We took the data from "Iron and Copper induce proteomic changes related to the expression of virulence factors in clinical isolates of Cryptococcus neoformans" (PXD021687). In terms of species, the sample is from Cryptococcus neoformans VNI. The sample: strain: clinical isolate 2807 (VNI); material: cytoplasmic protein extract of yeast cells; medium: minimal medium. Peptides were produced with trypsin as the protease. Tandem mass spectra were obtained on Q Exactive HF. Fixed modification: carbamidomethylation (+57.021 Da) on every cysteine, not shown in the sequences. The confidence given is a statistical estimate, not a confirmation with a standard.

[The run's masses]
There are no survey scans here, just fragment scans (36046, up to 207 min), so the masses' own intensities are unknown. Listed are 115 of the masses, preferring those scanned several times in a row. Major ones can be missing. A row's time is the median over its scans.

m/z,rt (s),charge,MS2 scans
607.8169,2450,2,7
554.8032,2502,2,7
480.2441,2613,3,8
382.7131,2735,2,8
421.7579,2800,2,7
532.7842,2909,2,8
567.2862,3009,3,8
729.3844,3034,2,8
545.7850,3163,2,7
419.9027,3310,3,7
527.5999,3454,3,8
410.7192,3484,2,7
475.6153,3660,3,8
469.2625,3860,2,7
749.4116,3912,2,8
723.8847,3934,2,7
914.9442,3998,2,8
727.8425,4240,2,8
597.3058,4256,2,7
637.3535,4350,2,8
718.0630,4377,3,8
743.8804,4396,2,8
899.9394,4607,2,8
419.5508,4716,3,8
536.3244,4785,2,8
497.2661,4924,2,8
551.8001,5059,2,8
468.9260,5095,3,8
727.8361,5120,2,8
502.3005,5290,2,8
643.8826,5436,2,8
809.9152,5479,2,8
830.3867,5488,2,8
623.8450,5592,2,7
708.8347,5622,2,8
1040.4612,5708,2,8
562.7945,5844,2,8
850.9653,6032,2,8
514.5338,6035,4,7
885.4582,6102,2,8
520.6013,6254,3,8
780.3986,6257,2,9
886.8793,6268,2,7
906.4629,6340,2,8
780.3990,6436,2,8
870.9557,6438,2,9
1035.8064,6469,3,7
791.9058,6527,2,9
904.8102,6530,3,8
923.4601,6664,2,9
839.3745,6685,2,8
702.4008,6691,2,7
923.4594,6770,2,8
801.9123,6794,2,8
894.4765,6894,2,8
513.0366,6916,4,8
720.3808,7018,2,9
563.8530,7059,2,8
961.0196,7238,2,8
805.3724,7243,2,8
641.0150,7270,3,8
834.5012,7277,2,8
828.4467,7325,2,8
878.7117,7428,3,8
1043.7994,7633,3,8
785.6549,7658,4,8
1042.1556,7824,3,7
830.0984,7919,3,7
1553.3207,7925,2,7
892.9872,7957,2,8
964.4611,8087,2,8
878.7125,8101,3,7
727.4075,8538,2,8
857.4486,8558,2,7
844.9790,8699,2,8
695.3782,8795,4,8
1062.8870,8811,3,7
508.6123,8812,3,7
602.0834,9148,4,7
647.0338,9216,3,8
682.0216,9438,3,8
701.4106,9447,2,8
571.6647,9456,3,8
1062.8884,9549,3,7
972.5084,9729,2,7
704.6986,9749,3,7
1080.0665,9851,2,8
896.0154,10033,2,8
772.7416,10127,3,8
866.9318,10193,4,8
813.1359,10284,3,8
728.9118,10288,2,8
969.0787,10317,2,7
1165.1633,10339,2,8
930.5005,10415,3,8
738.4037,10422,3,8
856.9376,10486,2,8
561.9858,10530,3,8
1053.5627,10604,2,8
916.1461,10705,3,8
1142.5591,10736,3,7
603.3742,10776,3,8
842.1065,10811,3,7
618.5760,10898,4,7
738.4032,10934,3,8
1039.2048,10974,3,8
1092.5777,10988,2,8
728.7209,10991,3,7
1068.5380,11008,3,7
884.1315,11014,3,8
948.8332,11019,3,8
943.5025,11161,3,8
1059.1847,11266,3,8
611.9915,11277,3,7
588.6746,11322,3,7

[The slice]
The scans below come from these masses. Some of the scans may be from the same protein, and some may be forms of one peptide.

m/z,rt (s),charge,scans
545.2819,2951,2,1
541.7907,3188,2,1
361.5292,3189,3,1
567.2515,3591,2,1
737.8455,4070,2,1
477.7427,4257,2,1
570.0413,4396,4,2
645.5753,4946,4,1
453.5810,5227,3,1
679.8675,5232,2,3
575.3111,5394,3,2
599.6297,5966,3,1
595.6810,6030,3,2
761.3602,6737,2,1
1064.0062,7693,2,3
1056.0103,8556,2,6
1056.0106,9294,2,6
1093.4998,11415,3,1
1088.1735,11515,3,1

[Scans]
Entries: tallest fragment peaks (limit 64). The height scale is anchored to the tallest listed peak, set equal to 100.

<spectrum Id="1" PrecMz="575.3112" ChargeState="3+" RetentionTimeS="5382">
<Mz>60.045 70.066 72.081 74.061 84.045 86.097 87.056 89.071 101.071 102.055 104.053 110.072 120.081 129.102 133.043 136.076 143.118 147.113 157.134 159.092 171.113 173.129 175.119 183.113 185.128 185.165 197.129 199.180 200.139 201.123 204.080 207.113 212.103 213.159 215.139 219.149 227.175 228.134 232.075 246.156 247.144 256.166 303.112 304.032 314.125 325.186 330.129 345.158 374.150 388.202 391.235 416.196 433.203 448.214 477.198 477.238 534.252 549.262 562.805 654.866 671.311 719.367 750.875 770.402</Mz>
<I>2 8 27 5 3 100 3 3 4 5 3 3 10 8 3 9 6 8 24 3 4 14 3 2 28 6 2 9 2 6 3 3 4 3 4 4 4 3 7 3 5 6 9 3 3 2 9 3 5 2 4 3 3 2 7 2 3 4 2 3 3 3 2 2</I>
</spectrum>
Peptide matches:
1. LAACAIAAVVLHTGNDK | 99%
Peak assignments:
imm V 72.081
y1^2 74.061
imm L/I 86.097
imm N 87.056
imm H 110.072
y1-H2O 129.102
imm C(cam) 133.043
int AV-CO 143.118
y1 147.113
a2 157.134
int AV 171.113
b2 185.128
int VL-CO 185.165
int AC-CO 204.080
int VL 213.159
int AC 232.075
b3 256.166
int AAC 303.112
int CAI 345.158
int AACA 374.150
a4 388.202
b4 416.196
y4 433.203
y5 534.252
y11^2 562.805
y13^2 654.866
y6 671.311
y15^2 770.402

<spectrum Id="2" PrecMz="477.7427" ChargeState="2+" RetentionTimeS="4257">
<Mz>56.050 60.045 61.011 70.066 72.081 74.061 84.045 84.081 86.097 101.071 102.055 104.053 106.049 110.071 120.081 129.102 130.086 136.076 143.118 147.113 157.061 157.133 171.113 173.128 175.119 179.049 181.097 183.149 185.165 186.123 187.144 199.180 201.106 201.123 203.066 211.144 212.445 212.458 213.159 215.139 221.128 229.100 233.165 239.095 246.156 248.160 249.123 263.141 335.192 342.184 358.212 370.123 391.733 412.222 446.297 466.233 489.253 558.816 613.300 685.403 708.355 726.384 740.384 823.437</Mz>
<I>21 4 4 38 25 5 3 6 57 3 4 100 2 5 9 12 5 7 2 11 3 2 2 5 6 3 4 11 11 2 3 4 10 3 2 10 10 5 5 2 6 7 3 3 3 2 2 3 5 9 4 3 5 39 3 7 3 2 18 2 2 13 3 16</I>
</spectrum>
Peptide matches:
1. MPLFMSTK | 99%
Peak assignments:
imm S 60.045
imm P 70.066
imm T 74.061
imm K-NH3 84.081
imm L/I 86.097
imm M 104.053
imm F 120.081
y1-H2O 129.102
y1-NH3 130.086
y1 147.113
int PL-CO 183.149
a2 201.106
int PL 211.144
b2 229.100
y2 248.160
y3 335.192
b3 342.184
int PLF 358.212
y7^2 412.222
y4 466.233
b4 489.253
y5 613.300
y6 726.384
y7 823.437

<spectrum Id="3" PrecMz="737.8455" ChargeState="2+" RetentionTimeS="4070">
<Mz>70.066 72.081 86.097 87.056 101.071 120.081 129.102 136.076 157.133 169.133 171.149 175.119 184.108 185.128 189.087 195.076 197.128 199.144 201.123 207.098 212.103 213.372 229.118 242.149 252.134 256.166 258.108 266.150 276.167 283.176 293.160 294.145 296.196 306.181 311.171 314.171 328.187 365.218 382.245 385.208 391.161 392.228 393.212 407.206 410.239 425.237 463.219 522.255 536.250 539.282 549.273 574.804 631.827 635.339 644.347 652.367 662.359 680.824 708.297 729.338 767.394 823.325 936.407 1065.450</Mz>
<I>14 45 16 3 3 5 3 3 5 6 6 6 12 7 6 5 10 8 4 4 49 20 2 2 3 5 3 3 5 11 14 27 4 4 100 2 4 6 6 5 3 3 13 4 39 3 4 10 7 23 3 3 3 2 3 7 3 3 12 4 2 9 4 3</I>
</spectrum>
Peptide matches:
1. NPVVEIDGDEMTR | 99%
Peak assignments:
imm P 70.066
imm V 72.081
imm L/I 86.097
a1 87.056
int PV-CO 169.133
int VV-CO 171.149
y1 175.119
a2 184.108
b2-NH3 195.076
int PV 197.128
int VV 199.144
int VE-CO 201.123
b2 212.103
int VE 229.118
y2 276.167
a3 283.176
b3-H2O 293.160
b3-NH3 294.145
int PVV 296.196
b3 311.171
int VVE 328.187
a4 382.245
b4-H2O 392.228
b4-NH3 393.212
y3 407.206
b4 410.239
int PVVE 425.237
b5-NH3 522.255
y4 536.250
b5 539.282
b6-NH3 635.339
b6 652.367
y12^2 680.824
y6 708.297
parent-NH3^2 729.338
b7 767.394
y7 823.325
y8 936.407
y9 1065.450

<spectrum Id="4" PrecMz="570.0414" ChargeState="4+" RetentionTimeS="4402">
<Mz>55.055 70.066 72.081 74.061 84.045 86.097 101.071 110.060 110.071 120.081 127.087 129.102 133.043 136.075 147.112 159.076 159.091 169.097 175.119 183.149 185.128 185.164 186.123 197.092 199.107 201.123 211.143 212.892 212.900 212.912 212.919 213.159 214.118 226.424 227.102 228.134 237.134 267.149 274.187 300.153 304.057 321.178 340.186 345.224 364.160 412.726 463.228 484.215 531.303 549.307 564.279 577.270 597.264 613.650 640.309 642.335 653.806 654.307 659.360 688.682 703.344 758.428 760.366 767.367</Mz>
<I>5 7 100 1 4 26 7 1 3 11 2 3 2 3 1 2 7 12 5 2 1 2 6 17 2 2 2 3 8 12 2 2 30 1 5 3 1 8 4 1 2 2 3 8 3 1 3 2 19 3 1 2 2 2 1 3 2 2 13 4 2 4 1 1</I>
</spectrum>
Peptide matches:
1. VNPEHVTDKCPEIVQWAVR | 99%
Peak assignments:
imm P 70.066
imm V 72.081
imm T 74.061
imm E-H2O 84.045
imm L/I 86.097
imm Q 101.071
imm H 110.071
imm C(cam) 133.043
imm W 159.091
y1 175.119
int IV-CO 185.164
a2 186.123
b2-NH3 197.092
int PE-CO 199.107
int VT 201.123
int IV 213.159
b2 214.118
int PE 227.102
int VQ 228.134
int HV 237.134
y2 274.187
int PEI 340.186
y3 345.224
int PEH 364.160
int PEHV 463.228
y4 531.303
y9^2 549.307
int PEHVT 564.279
b5 577.270
y5-NH3 642.335
y5 659.360
y17^3 688.682
y6 758.428
b13^2 760.366

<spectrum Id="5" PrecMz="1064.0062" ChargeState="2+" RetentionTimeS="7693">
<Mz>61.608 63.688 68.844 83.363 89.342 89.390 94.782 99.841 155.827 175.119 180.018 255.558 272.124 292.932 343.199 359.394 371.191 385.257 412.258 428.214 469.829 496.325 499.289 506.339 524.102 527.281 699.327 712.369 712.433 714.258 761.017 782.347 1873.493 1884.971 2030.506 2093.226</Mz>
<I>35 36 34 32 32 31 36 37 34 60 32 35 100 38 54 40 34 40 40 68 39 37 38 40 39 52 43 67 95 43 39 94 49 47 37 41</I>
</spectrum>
Peptide matches:
1. GVDVGVDGSVAEFLPM(+15.99)FSER | 90%
Peak assignments:
y1 175.119
b3 272.124
a4 343.199
b4 371.191
b5 428.214
a6 499.289
b6 527.281
b8 699.327
y6 782.347

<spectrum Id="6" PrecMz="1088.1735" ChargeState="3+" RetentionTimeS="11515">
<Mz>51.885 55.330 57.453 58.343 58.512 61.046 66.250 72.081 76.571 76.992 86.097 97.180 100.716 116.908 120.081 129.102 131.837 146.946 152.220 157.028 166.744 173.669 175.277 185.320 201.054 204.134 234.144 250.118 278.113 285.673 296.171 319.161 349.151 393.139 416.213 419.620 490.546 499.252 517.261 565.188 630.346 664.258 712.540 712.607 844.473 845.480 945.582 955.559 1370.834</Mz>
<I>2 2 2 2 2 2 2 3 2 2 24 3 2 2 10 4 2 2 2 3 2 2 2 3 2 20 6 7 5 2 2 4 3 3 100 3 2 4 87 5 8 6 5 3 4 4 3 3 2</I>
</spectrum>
Peptide matches:
1. NYDGDVMSDILAQGFGSLGMMTSELITPDGK | 90%
Peak assignments:
imm V 72.081
imm L/I 86.097
imm F 120.081
y1-H2O 129.102
y2 204.134
a2 250.118
b2 278.113
y3 319.161
int GFGS 349.151
b3 393.139
y4 416.213
y5-H2O 499.252
y5 517.261
b5 565.188
y6 630.346
b6 664.258

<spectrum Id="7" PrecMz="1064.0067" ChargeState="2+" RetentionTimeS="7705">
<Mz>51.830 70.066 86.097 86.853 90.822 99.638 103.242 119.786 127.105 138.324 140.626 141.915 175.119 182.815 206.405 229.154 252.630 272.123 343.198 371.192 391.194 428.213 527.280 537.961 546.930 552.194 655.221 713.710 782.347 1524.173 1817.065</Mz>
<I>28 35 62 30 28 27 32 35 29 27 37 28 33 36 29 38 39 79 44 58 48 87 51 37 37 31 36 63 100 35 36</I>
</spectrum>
The same precursor as scan 5 and at about the same time. Recurring here: that scan's b3, b4, b5, b6, y1 and y6.
Peptide matches:
1. GVDVGVDGSVAEFLPM(+15.99)FSER | 90%
Peak assignments:
imm P 70.066
imm L/I 86.097
y1 175.119
b3 272.123
a4 343.198
b4 371.192
y3 391.194
b5 428.213
b6 527.280
y6 782.347

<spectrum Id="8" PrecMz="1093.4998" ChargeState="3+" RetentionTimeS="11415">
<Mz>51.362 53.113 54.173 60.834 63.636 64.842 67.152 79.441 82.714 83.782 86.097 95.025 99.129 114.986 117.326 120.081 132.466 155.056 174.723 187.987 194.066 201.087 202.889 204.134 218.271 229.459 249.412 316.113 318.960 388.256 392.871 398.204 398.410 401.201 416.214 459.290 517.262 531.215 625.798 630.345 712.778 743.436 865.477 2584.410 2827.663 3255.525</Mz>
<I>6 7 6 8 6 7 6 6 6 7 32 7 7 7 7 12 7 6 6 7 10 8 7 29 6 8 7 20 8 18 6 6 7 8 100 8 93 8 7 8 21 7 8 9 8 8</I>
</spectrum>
Peptide matches:
1. NYDGDVMSDILAQGFGSLGMM(+15.99)TSELITPDGK | 20%
2. NYDGDVMSDILAQGFGSLGM(+15.99)MTSELITPDGK | 20%
3. NYDGDVM(+15.99)SDILAQGFGSLGMMTSELITPDGK | 15%
Peak assignments (best match):
imm L/I 86.097
imm F 120.081
y2 204.134
y4-H2O 398.204
y4 416.214
y5 517.262
y6 630.345
y7 743.436

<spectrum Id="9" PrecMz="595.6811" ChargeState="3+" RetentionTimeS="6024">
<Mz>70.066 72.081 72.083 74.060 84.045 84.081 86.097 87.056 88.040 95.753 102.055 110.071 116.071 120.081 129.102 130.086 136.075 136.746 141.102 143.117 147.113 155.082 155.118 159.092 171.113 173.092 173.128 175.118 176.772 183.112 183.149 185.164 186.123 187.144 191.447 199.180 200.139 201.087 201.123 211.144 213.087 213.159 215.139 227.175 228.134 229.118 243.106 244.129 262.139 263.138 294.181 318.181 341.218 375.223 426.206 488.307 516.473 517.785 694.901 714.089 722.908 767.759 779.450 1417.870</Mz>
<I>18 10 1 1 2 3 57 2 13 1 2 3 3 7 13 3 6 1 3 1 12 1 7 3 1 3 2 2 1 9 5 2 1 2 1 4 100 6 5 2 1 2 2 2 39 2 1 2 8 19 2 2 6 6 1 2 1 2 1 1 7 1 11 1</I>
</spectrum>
Peptide matches:
1. NILGGTVFREPIILDK | 90%
Peak assignments:
imm P 70.066
imm V 72.081
y1^2 74.060
imm E-H2O 84.045
imm K-NH3 84.081
imm L/I 86.097
a1 87.056
imm D 88.040
imm E 102.055
imm F 120.081
y1-H2O 129.102
y1-NH3 130.086
int LG-CO 143.117
y1 147.113
int LG 171.113
int TV-CO 173.128
int TV-H2O 183.112
int PI-CO 183.149
int IL-CO 199.180
a2 200.139
int TV 201.123
int PI 211.144
int IL 227.175
b2 228.134
int LD 229.118
y2-H2O 244.129
y2 262.139
b3 341.218
y3 375.223
y4 488.307
y13^2 722.908
y14^2 779.450

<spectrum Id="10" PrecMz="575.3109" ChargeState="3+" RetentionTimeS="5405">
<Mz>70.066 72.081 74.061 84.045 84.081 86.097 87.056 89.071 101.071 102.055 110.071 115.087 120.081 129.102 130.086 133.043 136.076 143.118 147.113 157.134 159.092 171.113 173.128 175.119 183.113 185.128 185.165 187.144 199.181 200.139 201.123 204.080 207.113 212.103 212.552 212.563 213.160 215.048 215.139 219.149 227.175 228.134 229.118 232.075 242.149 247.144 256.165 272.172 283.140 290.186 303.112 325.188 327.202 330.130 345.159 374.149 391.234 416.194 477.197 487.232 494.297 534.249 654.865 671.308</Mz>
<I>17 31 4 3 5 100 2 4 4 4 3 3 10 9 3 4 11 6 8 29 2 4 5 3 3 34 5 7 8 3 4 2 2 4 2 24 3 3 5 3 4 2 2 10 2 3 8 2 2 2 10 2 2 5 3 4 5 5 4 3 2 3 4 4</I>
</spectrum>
Same precursor as scan 1 and at about the same time. Recurring here: that scan's b2, b3, b4, y1, y1^2, y5, y6 and y13^2.
Peptide matches:
1. LAACAIAAVVLHTGNDK | 90%
Peak assignments:
imm V 72.081
y1^2 74.061
imm K-NH3 84.081
imm L/I 86.097
imm N 87.056
imm H 110.071
y1-H2O 129.102
y1-NH3 130.086
imm C(cam) 133.043
int AV-CO 143.118
y1 147.113
a2 157.134
int AV 171.113
b2 185.128
int VL-CO 185.165
int AC-CO 204.080
int VL 213.160
int AC 232.075
int AAV 242.149
b3 256.165
int AAC 303.112
int AIAA 327.202
int CAI 345.159
int AACA 374.149
b4 416.194
b5 487.232
y5 534.249
y13^2 654.865
y6 671.308

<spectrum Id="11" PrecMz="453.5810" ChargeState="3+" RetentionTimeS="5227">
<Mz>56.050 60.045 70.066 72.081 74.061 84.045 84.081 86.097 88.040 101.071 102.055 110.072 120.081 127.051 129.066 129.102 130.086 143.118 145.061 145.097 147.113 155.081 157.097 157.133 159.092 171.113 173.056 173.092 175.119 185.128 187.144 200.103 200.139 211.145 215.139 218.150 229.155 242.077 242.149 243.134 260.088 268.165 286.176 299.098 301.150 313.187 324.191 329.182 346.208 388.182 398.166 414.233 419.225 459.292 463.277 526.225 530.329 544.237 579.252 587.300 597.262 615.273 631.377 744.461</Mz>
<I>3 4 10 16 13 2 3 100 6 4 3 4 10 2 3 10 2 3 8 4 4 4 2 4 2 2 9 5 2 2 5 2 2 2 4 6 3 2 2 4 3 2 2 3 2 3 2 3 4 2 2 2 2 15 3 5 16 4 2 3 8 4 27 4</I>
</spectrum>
Peptide matches:
1. DGSGVGAALTALQAK | 99%
Peak assignments:
imm S 60.045
imm V 72.081
y1^2 74.061
imm Q-NH3 84.045
imm K-NH3 84.081
imm L/I 86.097
a1 88.040
imm Q 101.071
int GA 129.066
y1-H2O 129.102
y1-NH3 130.086
a2 145.061
int TA-CO 145.097
y1 147.113
int TA-H2O 155.081
int GV 157.097
int AL-CO 157.133
b2 173.056
int TA 173.092
int AL 185.128
int LT-CO 187.144
int QA 200.103
y2-H2O 200.139
int LT 215.139
y2 218.150
b3-H2O 242.077
int LQ 242.149
b3 260.088
int ALT-H2O 268.165
int ALT 286.176
b4-H2O 299.098
int GSGV 301.150
int ALQ 313.187
y3-NH3 329.182
y3 346.208
b5-H2O 398.166
int TALQ 414.233
y4 459.292
y10-H2O^2 463.277
b7-H2O 526.225
y5 530.329
b7 544.237
b8-H2O 597.262
b8 615.273
y6 631.377
y7 744.461

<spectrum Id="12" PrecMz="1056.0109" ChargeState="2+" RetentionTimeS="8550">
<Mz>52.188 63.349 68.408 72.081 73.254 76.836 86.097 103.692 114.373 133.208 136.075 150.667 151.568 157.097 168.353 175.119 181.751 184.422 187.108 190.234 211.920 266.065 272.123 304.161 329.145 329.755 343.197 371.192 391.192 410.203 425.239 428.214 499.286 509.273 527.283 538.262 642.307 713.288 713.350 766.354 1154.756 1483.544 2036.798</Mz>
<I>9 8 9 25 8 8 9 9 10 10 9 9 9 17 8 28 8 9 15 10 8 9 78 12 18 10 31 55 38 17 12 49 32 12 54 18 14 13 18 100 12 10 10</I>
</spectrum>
Relative to scan 5, this peptide measures about 15.99 Da lighter. The peaks in common include that scan's b3, b4, b5, b6 and y1. Shifted by that mass: scan 5's y6 to 766.354.
Peptide matches:
1. GVDVGVDGSVAEFLPMFSER | 99%
Peak assignments:
imm V 72.081
imm L/I 86.097
b2 157.097
y1 175.119
int SV 187.108
b3 272.123
y2 304.161
int GVDG 329.145
a4 343.197
b4 371.192
y3 391.192
b5-H2O 410.203
b5 428.214
a6 499.286
b6-H2O 509.273
b6 527.283
y4 538.262
b7 642.307
y6 766.354

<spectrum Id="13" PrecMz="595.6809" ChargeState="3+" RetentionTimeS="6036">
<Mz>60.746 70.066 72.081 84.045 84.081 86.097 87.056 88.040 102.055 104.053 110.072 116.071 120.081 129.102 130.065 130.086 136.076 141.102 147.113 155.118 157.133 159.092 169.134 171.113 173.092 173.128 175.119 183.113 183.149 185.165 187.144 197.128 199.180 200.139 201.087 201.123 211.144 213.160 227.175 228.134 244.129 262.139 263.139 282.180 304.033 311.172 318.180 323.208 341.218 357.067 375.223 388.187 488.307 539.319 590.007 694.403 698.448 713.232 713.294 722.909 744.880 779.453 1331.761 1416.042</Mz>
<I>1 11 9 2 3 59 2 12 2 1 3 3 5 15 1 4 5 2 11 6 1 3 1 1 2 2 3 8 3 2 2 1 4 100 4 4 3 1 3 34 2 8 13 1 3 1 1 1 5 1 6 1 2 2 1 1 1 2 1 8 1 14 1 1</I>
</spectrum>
The same precursor as scan 9 and at about the same time. Recurring here: scan 9's b2, b3, y1, y2, y3, y4, y13^2 and y14^2.
Peptide matches:
1. NILGGTVFREPIILDK | 99%
Peak assignments:
imm P 70.066
imm V 72.081
imm E-H2O 84.045
imm K-NH3 84.081
imm L/I 86.097
a1 87.056
imm D 88.040
imm E 102.055
imm F 120.081
y1-H2O 129.102
y1-NH3 130.086
y1 147.113
int LG 171.113
int TV-CO 173.128
int TV-H2O 183.113
int PI-CO 183.149
int IL-CO 199.180
a2 200.139
int TV 201.123
int PI 211.144
int IL 227.175
b2 228.134
y2-H2O 244.129
y2 262.139
b3-H2O 323.208
b3 341.218
y3 375.223
y4 488.307
parent-NH3^3 590.007
y12^2 694.403
y6 698.448
y13^2 722.909
y14^2 779.453

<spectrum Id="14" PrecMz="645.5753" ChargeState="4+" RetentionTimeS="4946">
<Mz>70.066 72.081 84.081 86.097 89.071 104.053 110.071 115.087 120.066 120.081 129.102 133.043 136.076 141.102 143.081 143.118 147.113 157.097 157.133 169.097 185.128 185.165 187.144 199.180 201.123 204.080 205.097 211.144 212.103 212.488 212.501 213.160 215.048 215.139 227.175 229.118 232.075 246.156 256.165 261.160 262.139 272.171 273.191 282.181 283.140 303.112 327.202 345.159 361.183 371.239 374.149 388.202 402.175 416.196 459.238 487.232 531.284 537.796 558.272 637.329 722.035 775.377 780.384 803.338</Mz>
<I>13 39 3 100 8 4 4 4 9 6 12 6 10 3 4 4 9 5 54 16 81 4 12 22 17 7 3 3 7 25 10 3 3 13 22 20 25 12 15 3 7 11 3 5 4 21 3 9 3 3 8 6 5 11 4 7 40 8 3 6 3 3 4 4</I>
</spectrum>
Against scan 1, this peptide measures about 855.36 Da heavier. Recurring here: scan 1's b2, b3, b4 and y1.
Peptide matches:
1. LAACAIAAVVLHTGNDKAPEGEEDK | 90%
Peak assignments:
imm P 70.066
imm V 72.081
imm K-NH3 84.081
imm L/I 86.097
imm H 110.071
int AA-CO 115.087
y1-H2O 129.102
imm C(cam) 133.043
int AP-CO 141.102
int AA 143.081
y1 147.113
a2 157.133
int AP 169.097
b2 185.128
int VL-CO 185.165
int AC-CO 204.080
int VL 213.160
int AC 232.075
b3 256.165
y2 262.139
int AAC 303.112
int AIAA 327.202
int CAI 345.159
int AACA 374.149
a4 388.202
y7^2 402.175
b4 416.196
a5 459.238
b5 487.232
y21^3 722.035
y22^3 775.377
y7 803.338

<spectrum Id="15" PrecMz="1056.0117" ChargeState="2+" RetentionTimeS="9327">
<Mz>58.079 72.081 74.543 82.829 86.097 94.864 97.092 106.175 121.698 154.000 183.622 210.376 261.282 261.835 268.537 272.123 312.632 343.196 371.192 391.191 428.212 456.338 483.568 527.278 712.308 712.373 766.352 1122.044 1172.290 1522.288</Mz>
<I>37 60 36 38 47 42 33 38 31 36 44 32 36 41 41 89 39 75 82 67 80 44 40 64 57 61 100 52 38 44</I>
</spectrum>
The same precursor as scan 12, but 13 min later. Recurring here: that scan's b3, b4, b5, b6, y3 and y6.
Peptide matches:
1. GVDVGVDGSVAEFLPMFSER | 90%
Peak assignments:
imm V 72.081
imm L/I 86.097
b3 272.123
a4 343.196
b4 371.192
y3 391.191
b5 428.212
b6 527.278
y6 766.352

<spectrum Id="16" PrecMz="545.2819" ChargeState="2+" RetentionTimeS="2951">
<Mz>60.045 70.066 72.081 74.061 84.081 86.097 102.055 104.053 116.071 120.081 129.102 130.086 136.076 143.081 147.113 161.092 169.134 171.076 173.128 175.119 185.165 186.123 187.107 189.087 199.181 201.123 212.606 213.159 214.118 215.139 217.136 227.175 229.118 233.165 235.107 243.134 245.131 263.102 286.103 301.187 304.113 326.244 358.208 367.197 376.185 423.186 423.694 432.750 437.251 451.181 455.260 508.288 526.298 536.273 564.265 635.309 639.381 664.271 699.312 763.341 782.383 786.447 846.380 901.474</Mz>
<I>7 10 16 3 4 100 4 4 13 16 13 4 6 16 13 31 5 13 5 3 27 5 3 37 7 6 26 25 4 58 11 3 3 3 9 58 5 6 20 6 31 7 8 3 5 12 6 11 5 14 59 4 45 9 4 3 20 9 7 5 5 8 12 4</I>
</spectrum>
Peptide matches:
1. STDFIAPGPGK | 99%
Peak assignments:
a1 60.045
imm P 70.066
imm T 74.061
imm K-NH3 84.081
imm L/I 86.097
imm F 120.081
y1-H2O 129.102
y1-NH3 130.086
y1 147.113
a2 161.092
b2-H2O 171.076
y2-H2O 186.123
y2-NH3 187.107
b2 189.087
int DF-CO 235.107
int DF 263.102
b3-H2O 286.103
y3 301.187
b3 304.113
y4 358.208
int DFI 376.185
a4 423.186
b4 451.181
y5 455.260
y6 526.298
parent-H2O^2 536.273
b5 564.265
y7 639.381
y8 786.447
y9 901.474

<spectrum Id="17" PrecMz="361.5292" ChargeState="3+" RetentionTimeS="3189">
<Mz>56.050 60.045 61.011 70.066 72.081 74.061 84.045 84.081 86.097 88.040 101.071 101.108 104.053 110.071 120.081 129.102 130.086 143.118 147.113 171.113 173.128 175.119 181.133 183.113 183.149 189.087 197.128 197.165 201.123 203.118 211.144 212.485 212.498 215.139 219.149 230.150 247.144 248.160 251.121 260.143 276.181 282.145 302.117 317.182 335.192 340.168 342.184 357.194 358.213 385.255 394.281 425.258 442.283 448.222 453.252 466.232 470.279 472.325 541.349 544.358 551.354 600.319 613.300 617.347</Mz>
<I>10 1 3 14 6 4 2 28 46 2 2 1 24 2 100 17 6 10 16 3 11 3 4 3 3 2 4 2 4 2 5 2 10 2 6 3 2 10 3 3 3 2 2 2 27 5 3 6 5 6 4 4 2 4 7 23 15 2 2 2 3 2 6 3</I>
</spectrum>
Compared with scan 2, this peptide measures about 128.09 Da heavier. The peaks in common include that scan's y1, y2, y3, y4 and y5. Shifted by that mass: that scan's b2 to 357.194 (b3 here), b3 to 470.279 (b4 here), b4 to 617.347 (b5 here).
Peptide matches:
1. KMPLFMSTK | 99%
Peak assignments:
imm S 60.045
imm P 70.066
y1^2 74.061
imm K-NH3 84.081
imm L/I 86.097
a1 101.108
imm M 104.053
imm F 120.081
y1-H2O 129.102
y1-NH3 130.086
y1 147.113
int PL-CO 183.149
int ST 189.087
int PL 211.144
y2-H2O 230.150
y2 248.160
b2 260.143
y3-H2O 317.182
y3 335.192
b3-NH3 340.168
int MPL 342.184
b3 357.194
int PLF 358.213
a4 442.283
y4-H2O 448.222
b4-NH3 453.252
y4 466.232
b4 470.279
b5-NH3 600.319
y5 613.300
b5 617.347

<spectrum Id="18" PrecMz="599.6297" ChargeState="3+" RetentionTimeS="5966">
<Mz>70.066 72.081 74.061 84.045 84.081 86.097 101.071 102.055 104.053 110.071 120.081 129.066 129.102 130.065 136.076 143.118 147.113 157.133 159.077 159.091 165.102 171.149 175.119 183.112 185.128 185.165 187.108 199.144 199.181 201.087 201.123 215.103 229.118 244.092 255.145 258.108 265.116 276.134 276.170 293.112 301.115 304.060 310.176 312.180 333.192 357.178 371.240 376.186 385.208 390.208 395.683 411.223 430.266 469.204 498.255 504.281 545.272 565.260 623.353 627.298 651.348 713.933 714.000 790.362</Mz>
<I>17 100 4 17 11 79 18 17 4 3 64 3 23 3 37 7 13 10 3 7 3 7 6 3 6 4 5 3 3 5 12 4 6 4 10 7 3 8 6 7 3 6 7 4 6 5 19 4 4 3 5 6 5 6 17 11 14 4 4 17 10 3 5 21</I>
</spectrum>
Peptide matches:
1. FKDIFQEVYESTYK | 99%
Peak assignments:
imm V 72.081
y1^2 74.061
imm E-H2O 84.045
imm K-NH3 84.081
imm L/I 86.097
imm Q 101.071
imm E 102.055
imm F 120.081
y1-H2O 129.102
imm Y 136.076
y1 147.113
int DI-CO 201.123
int DI 229.118
int QE 258.108
int TY 265.116
int FQ 276.134
b2 276.170
int YE 293.112
y2 310.176
int QEV 357.178
int DIF 376.186
b6^2 390.208
y6^2 395.683
y3 411.223
y4 498.255
b4 504.281
y9-NH3^2 565.260
a5 623.353
y5 627.298
b5 651.348
y6 790.362

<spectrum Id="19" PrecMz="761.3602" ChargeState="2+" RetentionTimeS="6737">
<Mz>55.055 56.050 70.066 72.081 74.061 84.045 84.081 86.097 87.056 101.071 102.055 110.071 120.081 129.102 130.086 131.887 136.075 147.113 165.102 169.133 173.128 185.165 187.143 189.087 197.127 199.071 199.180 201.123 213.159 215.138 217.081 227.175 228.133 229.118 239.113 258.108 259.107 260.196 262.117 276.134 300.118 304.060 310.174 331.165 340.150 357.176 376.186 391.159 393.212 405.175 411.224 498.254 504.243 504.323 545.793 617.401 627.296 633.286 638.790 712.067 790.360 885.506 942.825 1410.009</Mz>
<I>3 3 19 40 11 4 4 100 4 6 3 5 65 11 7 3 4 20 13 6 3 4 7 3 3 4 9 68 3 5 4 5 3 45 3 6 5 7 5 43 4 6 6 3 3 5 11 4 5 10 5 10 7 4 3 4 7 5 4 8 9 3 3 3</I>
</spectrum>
Against scan 18, this peptide measures about 275.16 Da lighter. The peaks in common include scan 18's y1, y2, y3, y4, y5 and y6. Moved by the same mass: scan 18's b4 to 229.118 (b2 here), b5 to 376.186 (b3 here).
Peptide matches:
1. DIFQEVYESTYK | 99%
Peak assignments:
imm V 72.081
imm T 74.061
imm E-H2O 84.045
imm K-NH3 84.081
imm L/I 86.097
imm Q 101.071
imm E 102.055
imm F 120.081
y1-H2O 129.102
y1-NH3 130.086
imm Y 136.075
y1 147.113
int ST 189.087
int ES-H2O 199.071
a2 201.123
int ES 217.081
b2 229.118
int QE 258.108
int FQ 276.134
y2 310.174
int QEV 357.176
b3 376.186
y3-H2O 393.212
int FQE 405.175
y3 411.224
y4 498.254
b4 504.243
y5 627.296
b5 633.286
y10-NH3^2 638.790
y6 790.360

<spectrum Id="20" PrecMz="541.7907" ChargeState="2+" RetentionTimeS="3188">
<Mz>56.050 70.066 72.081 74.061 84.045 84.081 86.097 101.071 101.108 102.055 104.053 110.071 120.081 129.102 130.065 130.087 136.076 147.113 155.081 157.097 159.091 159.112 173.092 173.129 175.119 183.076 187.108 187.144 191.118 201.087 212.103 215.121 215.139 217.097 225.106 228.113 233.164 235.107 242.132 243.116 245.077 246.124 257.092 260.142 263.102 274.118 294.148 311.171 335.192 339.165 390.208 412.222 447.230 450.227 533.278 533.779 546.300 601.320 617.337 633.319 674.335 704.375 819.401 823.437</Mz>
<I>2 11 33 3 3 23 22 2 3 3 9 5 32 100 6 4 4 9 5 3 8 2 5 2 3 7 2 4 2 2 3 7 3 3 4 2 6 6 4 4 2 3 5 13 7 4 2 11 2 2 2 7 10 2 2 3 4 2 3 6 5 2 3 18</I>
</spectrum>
Same neutral mass as scan 17, at another charge and at about the same time. Recurring here: that scan's b2, y1 and y3.
Peptide matches:
1. KMPLFMSTK | 99%
Peak assignments:
imm P 70.066
imm T 74.061
imm K-NH3 84.081
imm L/I 86.097
a1 101.108
imm M 104.053
imm F 120.081
y1-H2O 129.102
y1-NH3 130.087
y1 147.113
y4-NH3^2 225.106
b2-H2O 242.132
b2-NH3 243.116
b2 260.142
y3 335.192
y7^2 412.222
parent-NH3^2 533.278
parent-NH3^2 iso1 533.779
y7 823.437
Probably mixed in: WSPNEDKFAVGSGAR (3+, m/z 540.93): y1 175.119, b2 274.118, y4 390.208, y5 447.230, y6 546.300, y7 617.337

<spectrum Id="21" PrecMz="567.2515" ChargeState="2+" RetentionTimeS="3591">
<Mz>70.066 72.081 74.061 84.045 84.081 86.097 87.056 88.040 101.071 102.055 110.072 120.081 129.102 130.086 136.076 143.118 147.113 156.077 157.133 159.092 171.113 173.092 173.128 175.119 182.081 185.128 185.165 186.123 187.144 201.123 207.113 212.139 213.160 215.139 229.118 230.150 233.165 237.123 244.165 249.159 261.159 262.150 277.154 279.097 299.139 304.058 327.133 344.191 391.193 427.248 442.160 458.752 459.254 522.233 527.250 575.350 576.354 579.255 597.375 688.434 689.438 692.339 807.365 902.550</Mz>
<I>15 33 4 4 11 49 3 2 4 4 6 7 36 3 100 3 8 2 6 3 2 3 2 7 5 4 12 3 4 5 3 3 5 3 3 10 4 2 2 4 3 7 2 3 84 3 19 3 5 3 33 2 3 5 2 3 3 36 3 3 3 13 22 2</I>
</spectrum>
Peptide matches:
1. YYDLGMESR | 99%
Peak assignments:
imm E-H2O 84.045
imm L/I 86.097
imm D 88.040
imm E 102.055
imm Y 136.076
int LG-CO 143.118
int LG 171.113
y1 175.119
int DL-CO 201.123
int DL 229.118
y2 262.150
int YD 279.097
a2 299.139
b2 327.133
y3 391.193
b3 442.160
y4 522.233
y5 579.255
y6 692.339
y7 807.365

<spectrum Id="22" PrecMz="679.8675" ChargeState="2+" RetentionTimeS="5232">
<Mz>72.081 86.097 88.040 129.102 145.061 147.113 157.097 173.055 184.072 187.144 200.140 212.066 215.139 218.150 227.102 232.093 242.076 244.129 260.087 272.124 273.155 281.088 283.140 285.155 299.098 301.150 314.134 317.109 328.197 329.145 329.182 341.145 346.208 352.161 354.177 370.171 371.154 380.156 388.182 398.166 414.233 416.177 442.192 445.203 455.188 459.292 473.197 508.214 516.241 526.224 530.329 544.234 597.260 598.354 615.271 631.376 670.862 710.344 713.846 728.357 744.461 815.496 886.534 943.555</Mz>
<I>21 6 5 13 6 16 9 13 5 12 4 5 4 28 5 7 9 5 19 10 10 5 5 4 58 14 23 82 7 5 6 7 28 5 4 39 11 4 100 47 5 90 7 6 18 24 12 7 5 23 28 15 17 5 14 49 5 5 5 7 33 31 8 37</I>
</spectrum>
Same neutral mass as scan 11, at another charge and at about the same time. Shared peaks include scan 11's b8, y1, y2, y3, y4, y5, y6 and y7.
Peptide matches:
1. DGSGVGAALTALQAK | 99%
Peak assignments:
imm V 72.081
imm L/I 86.097
a1 88.040
y1-H2O 129.102
a2 145.061
y1 147.113
int GV 157.097
b2 173.055
int LT-CO 187.144
y2-H2O 200.140
int LT 215.139
y2 218.150
a3 232.093
b3-H2O 242.076
int SGV 244.129
b3 260.087
int GVGA 285.155
b4-H2O 299.098
int GSGV 301.150
b4 317.109
y3-H2O 328.197
y3-NH3 329.182
y3 346.208
a5 388.182
b5-H2O 398.166
int TALQ 414.233
b5 416.177
a6 445.203
b6-H2O 455.188
y4 459.292
b6 473.197
a7 516.241
b7-H2O 526.224
y5 530.329
b7 544.234
b8-H2O 597.260
b8 615.271
y6 631.376
parent-H2O^2 670.862
b9-H2O 710.344
b9 728.357
y7 744.461
y8 815.496
y9 886.534
y10 943.555

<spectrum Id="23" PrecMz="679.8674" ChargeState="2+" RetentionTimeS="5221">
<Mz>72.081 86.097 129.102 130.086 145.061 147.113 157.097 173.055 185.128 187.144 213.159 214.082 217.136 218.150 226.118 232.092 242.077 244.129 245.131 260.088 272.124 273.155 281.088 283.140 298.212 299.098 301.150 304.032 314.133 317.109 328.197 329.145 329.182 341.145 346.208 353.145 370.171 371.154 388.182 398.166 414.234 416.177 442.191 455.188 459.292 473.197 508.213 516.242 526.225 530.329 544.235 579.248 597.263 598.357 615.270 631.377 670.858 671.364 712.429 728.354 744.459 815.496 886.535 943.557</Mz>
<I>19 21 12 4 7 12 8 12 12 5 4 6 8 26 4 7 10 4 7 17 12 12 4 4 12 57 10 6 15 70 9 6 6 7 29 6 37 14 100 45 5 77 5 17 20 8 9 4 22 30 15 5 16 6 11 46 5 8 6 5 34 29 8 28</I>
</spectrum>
Same precursor as scan 22 and at about the same time. The peaks in common include scan 22's y3, y4, y5, y6, y7, y8, y9 and y10.
Peptide matches:
1. DGSGVGAALTALQAK | 99%
Peak assignments:
imm V 72.081
imm L/I 86.097
y1-H2O 129.102
y1-NH3 130.086
a2 145.061
y1 147.113
int GV 157.097
b2 173.055
int AL 185.128
y2 218.150
int SGV-H2O 226.118
a3 232.092
b3-H2O 242.077
int SGV 244.129
b3 260.088
b4-H2O 299.098
int GSGV 301.150
b4 317.109
y3-H2O 328.197
y3-NH3 329.182
y3 346.208
a5 388.182
b5-H2O 398.166
int TALQ 414.234
b5 416.177
b6-H2O 455.188
y4 459.292
b6 473.197
a7 516.242
b7-H2O 526.225
y5 530.329
b7 544.235
b8-H2O 597.263
b8 615.270
y6 631.377
parent-H2O^2 670.858
b9 728.354
y7 744.459
y8 815.496
y9 886.535
y10 943.557

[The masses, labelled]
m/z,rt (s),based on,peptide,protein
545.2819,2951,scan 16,STDFIAPGPGK,Isocitrate dehydrogenase [NADP] (J9VP27)
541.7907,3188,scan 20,KMPLFMSTK,Isocitrate dehydrogenase [NADP] (J9VP27)
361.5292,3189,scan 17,KMPLFMSTK,Isocitrate dehydrogenase [NADP] (J9VP27)
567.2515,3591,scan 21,YYDLGMESR,Isocitrate dehydrogenase [NADP] (J9VP27)
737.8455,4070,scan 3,NPVVEIDGDEMTR,Isocitrate dehydrogenase [NADP] (J9VP27)
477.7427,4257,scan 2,MPLFMSTK,Isocitrate dehydrogenase [NADP] (J9VP27)
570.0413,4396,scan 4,VNPEHVTDKCPEIVQWAVR,Phosphotransferase (J9VNK3)
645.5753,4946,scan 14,LAACAIAAVVLHTGNDKAPEGEEDK,Phosphotransferase (J9VNK3)
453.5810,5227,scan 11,DGSGVGAALTALQAK,Phosphotransferase (J9VNK3)
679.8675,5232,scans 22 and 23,DGSGVGAALTALQAK,Phosphotransferase (J9VNK3)
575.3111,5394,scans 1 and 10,LAACAIAAVVLHTGNDK,Phosphotransferase (J9VNK3)
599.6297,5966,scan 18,FKDIFQEVYESTYK,Isocitrate dehydrogenase [NADP] (J9VP27)
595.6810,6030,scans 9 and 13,NILGGTVFREPIILDK,Isocitrate dehydrogenase [NADP] (J9VP27)
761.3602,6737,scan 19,DIFQEVYESTYK,Isocitrate dehydrogenase [NADP] (J9VP27)
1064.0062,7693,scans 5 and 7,GVDVGVDGSVAEFLPM(+15.99)FSER,Phosphotransferase (J9VNK3)
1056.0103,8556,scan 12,GVDVGVDGSVAEFLPMFSER,Phosphotransferase (J9VNK3)
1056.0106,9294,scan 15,GVDVGVDGSVAEFLPMFSER,Phosphotransferase (J9VNK3)
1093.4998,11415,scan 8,NYDGDVMSDILAQGFGSLGMM(+15.99)TSELITPDGK (only a guess),"Isocitrate dehydrogenase [NADP] (J9VP27), if the peptide is right"
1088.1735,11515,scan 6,NYDGDVMSDILAQGFGSLGMMTSELITPDGK,Isocitrate dehydrogenase [NADP] (J9VP27)

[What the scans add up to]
- Scans 1, 4, 5, 7, 10, 11, 12, 14, 15, 22 and 23: 5 peptides of Phosphotransferase (CNAG_03769, J9VNK3). These scans cover residues 359-377, 386-430 and 454-468 of its 488 residues.
- Scans 2, 3, 6, 9, 13, 16, 17, 18, 19, 20 and 21: 9 peptides of Isocitrate dehydrogenase [NADP] (CNAG_03920, J9VP27). These scans cover residues 48-60, 81-89, 141-156, 181-191, 243-251, 262-275 and 310-340 of its 453 residues. Scan 8 may belong here too.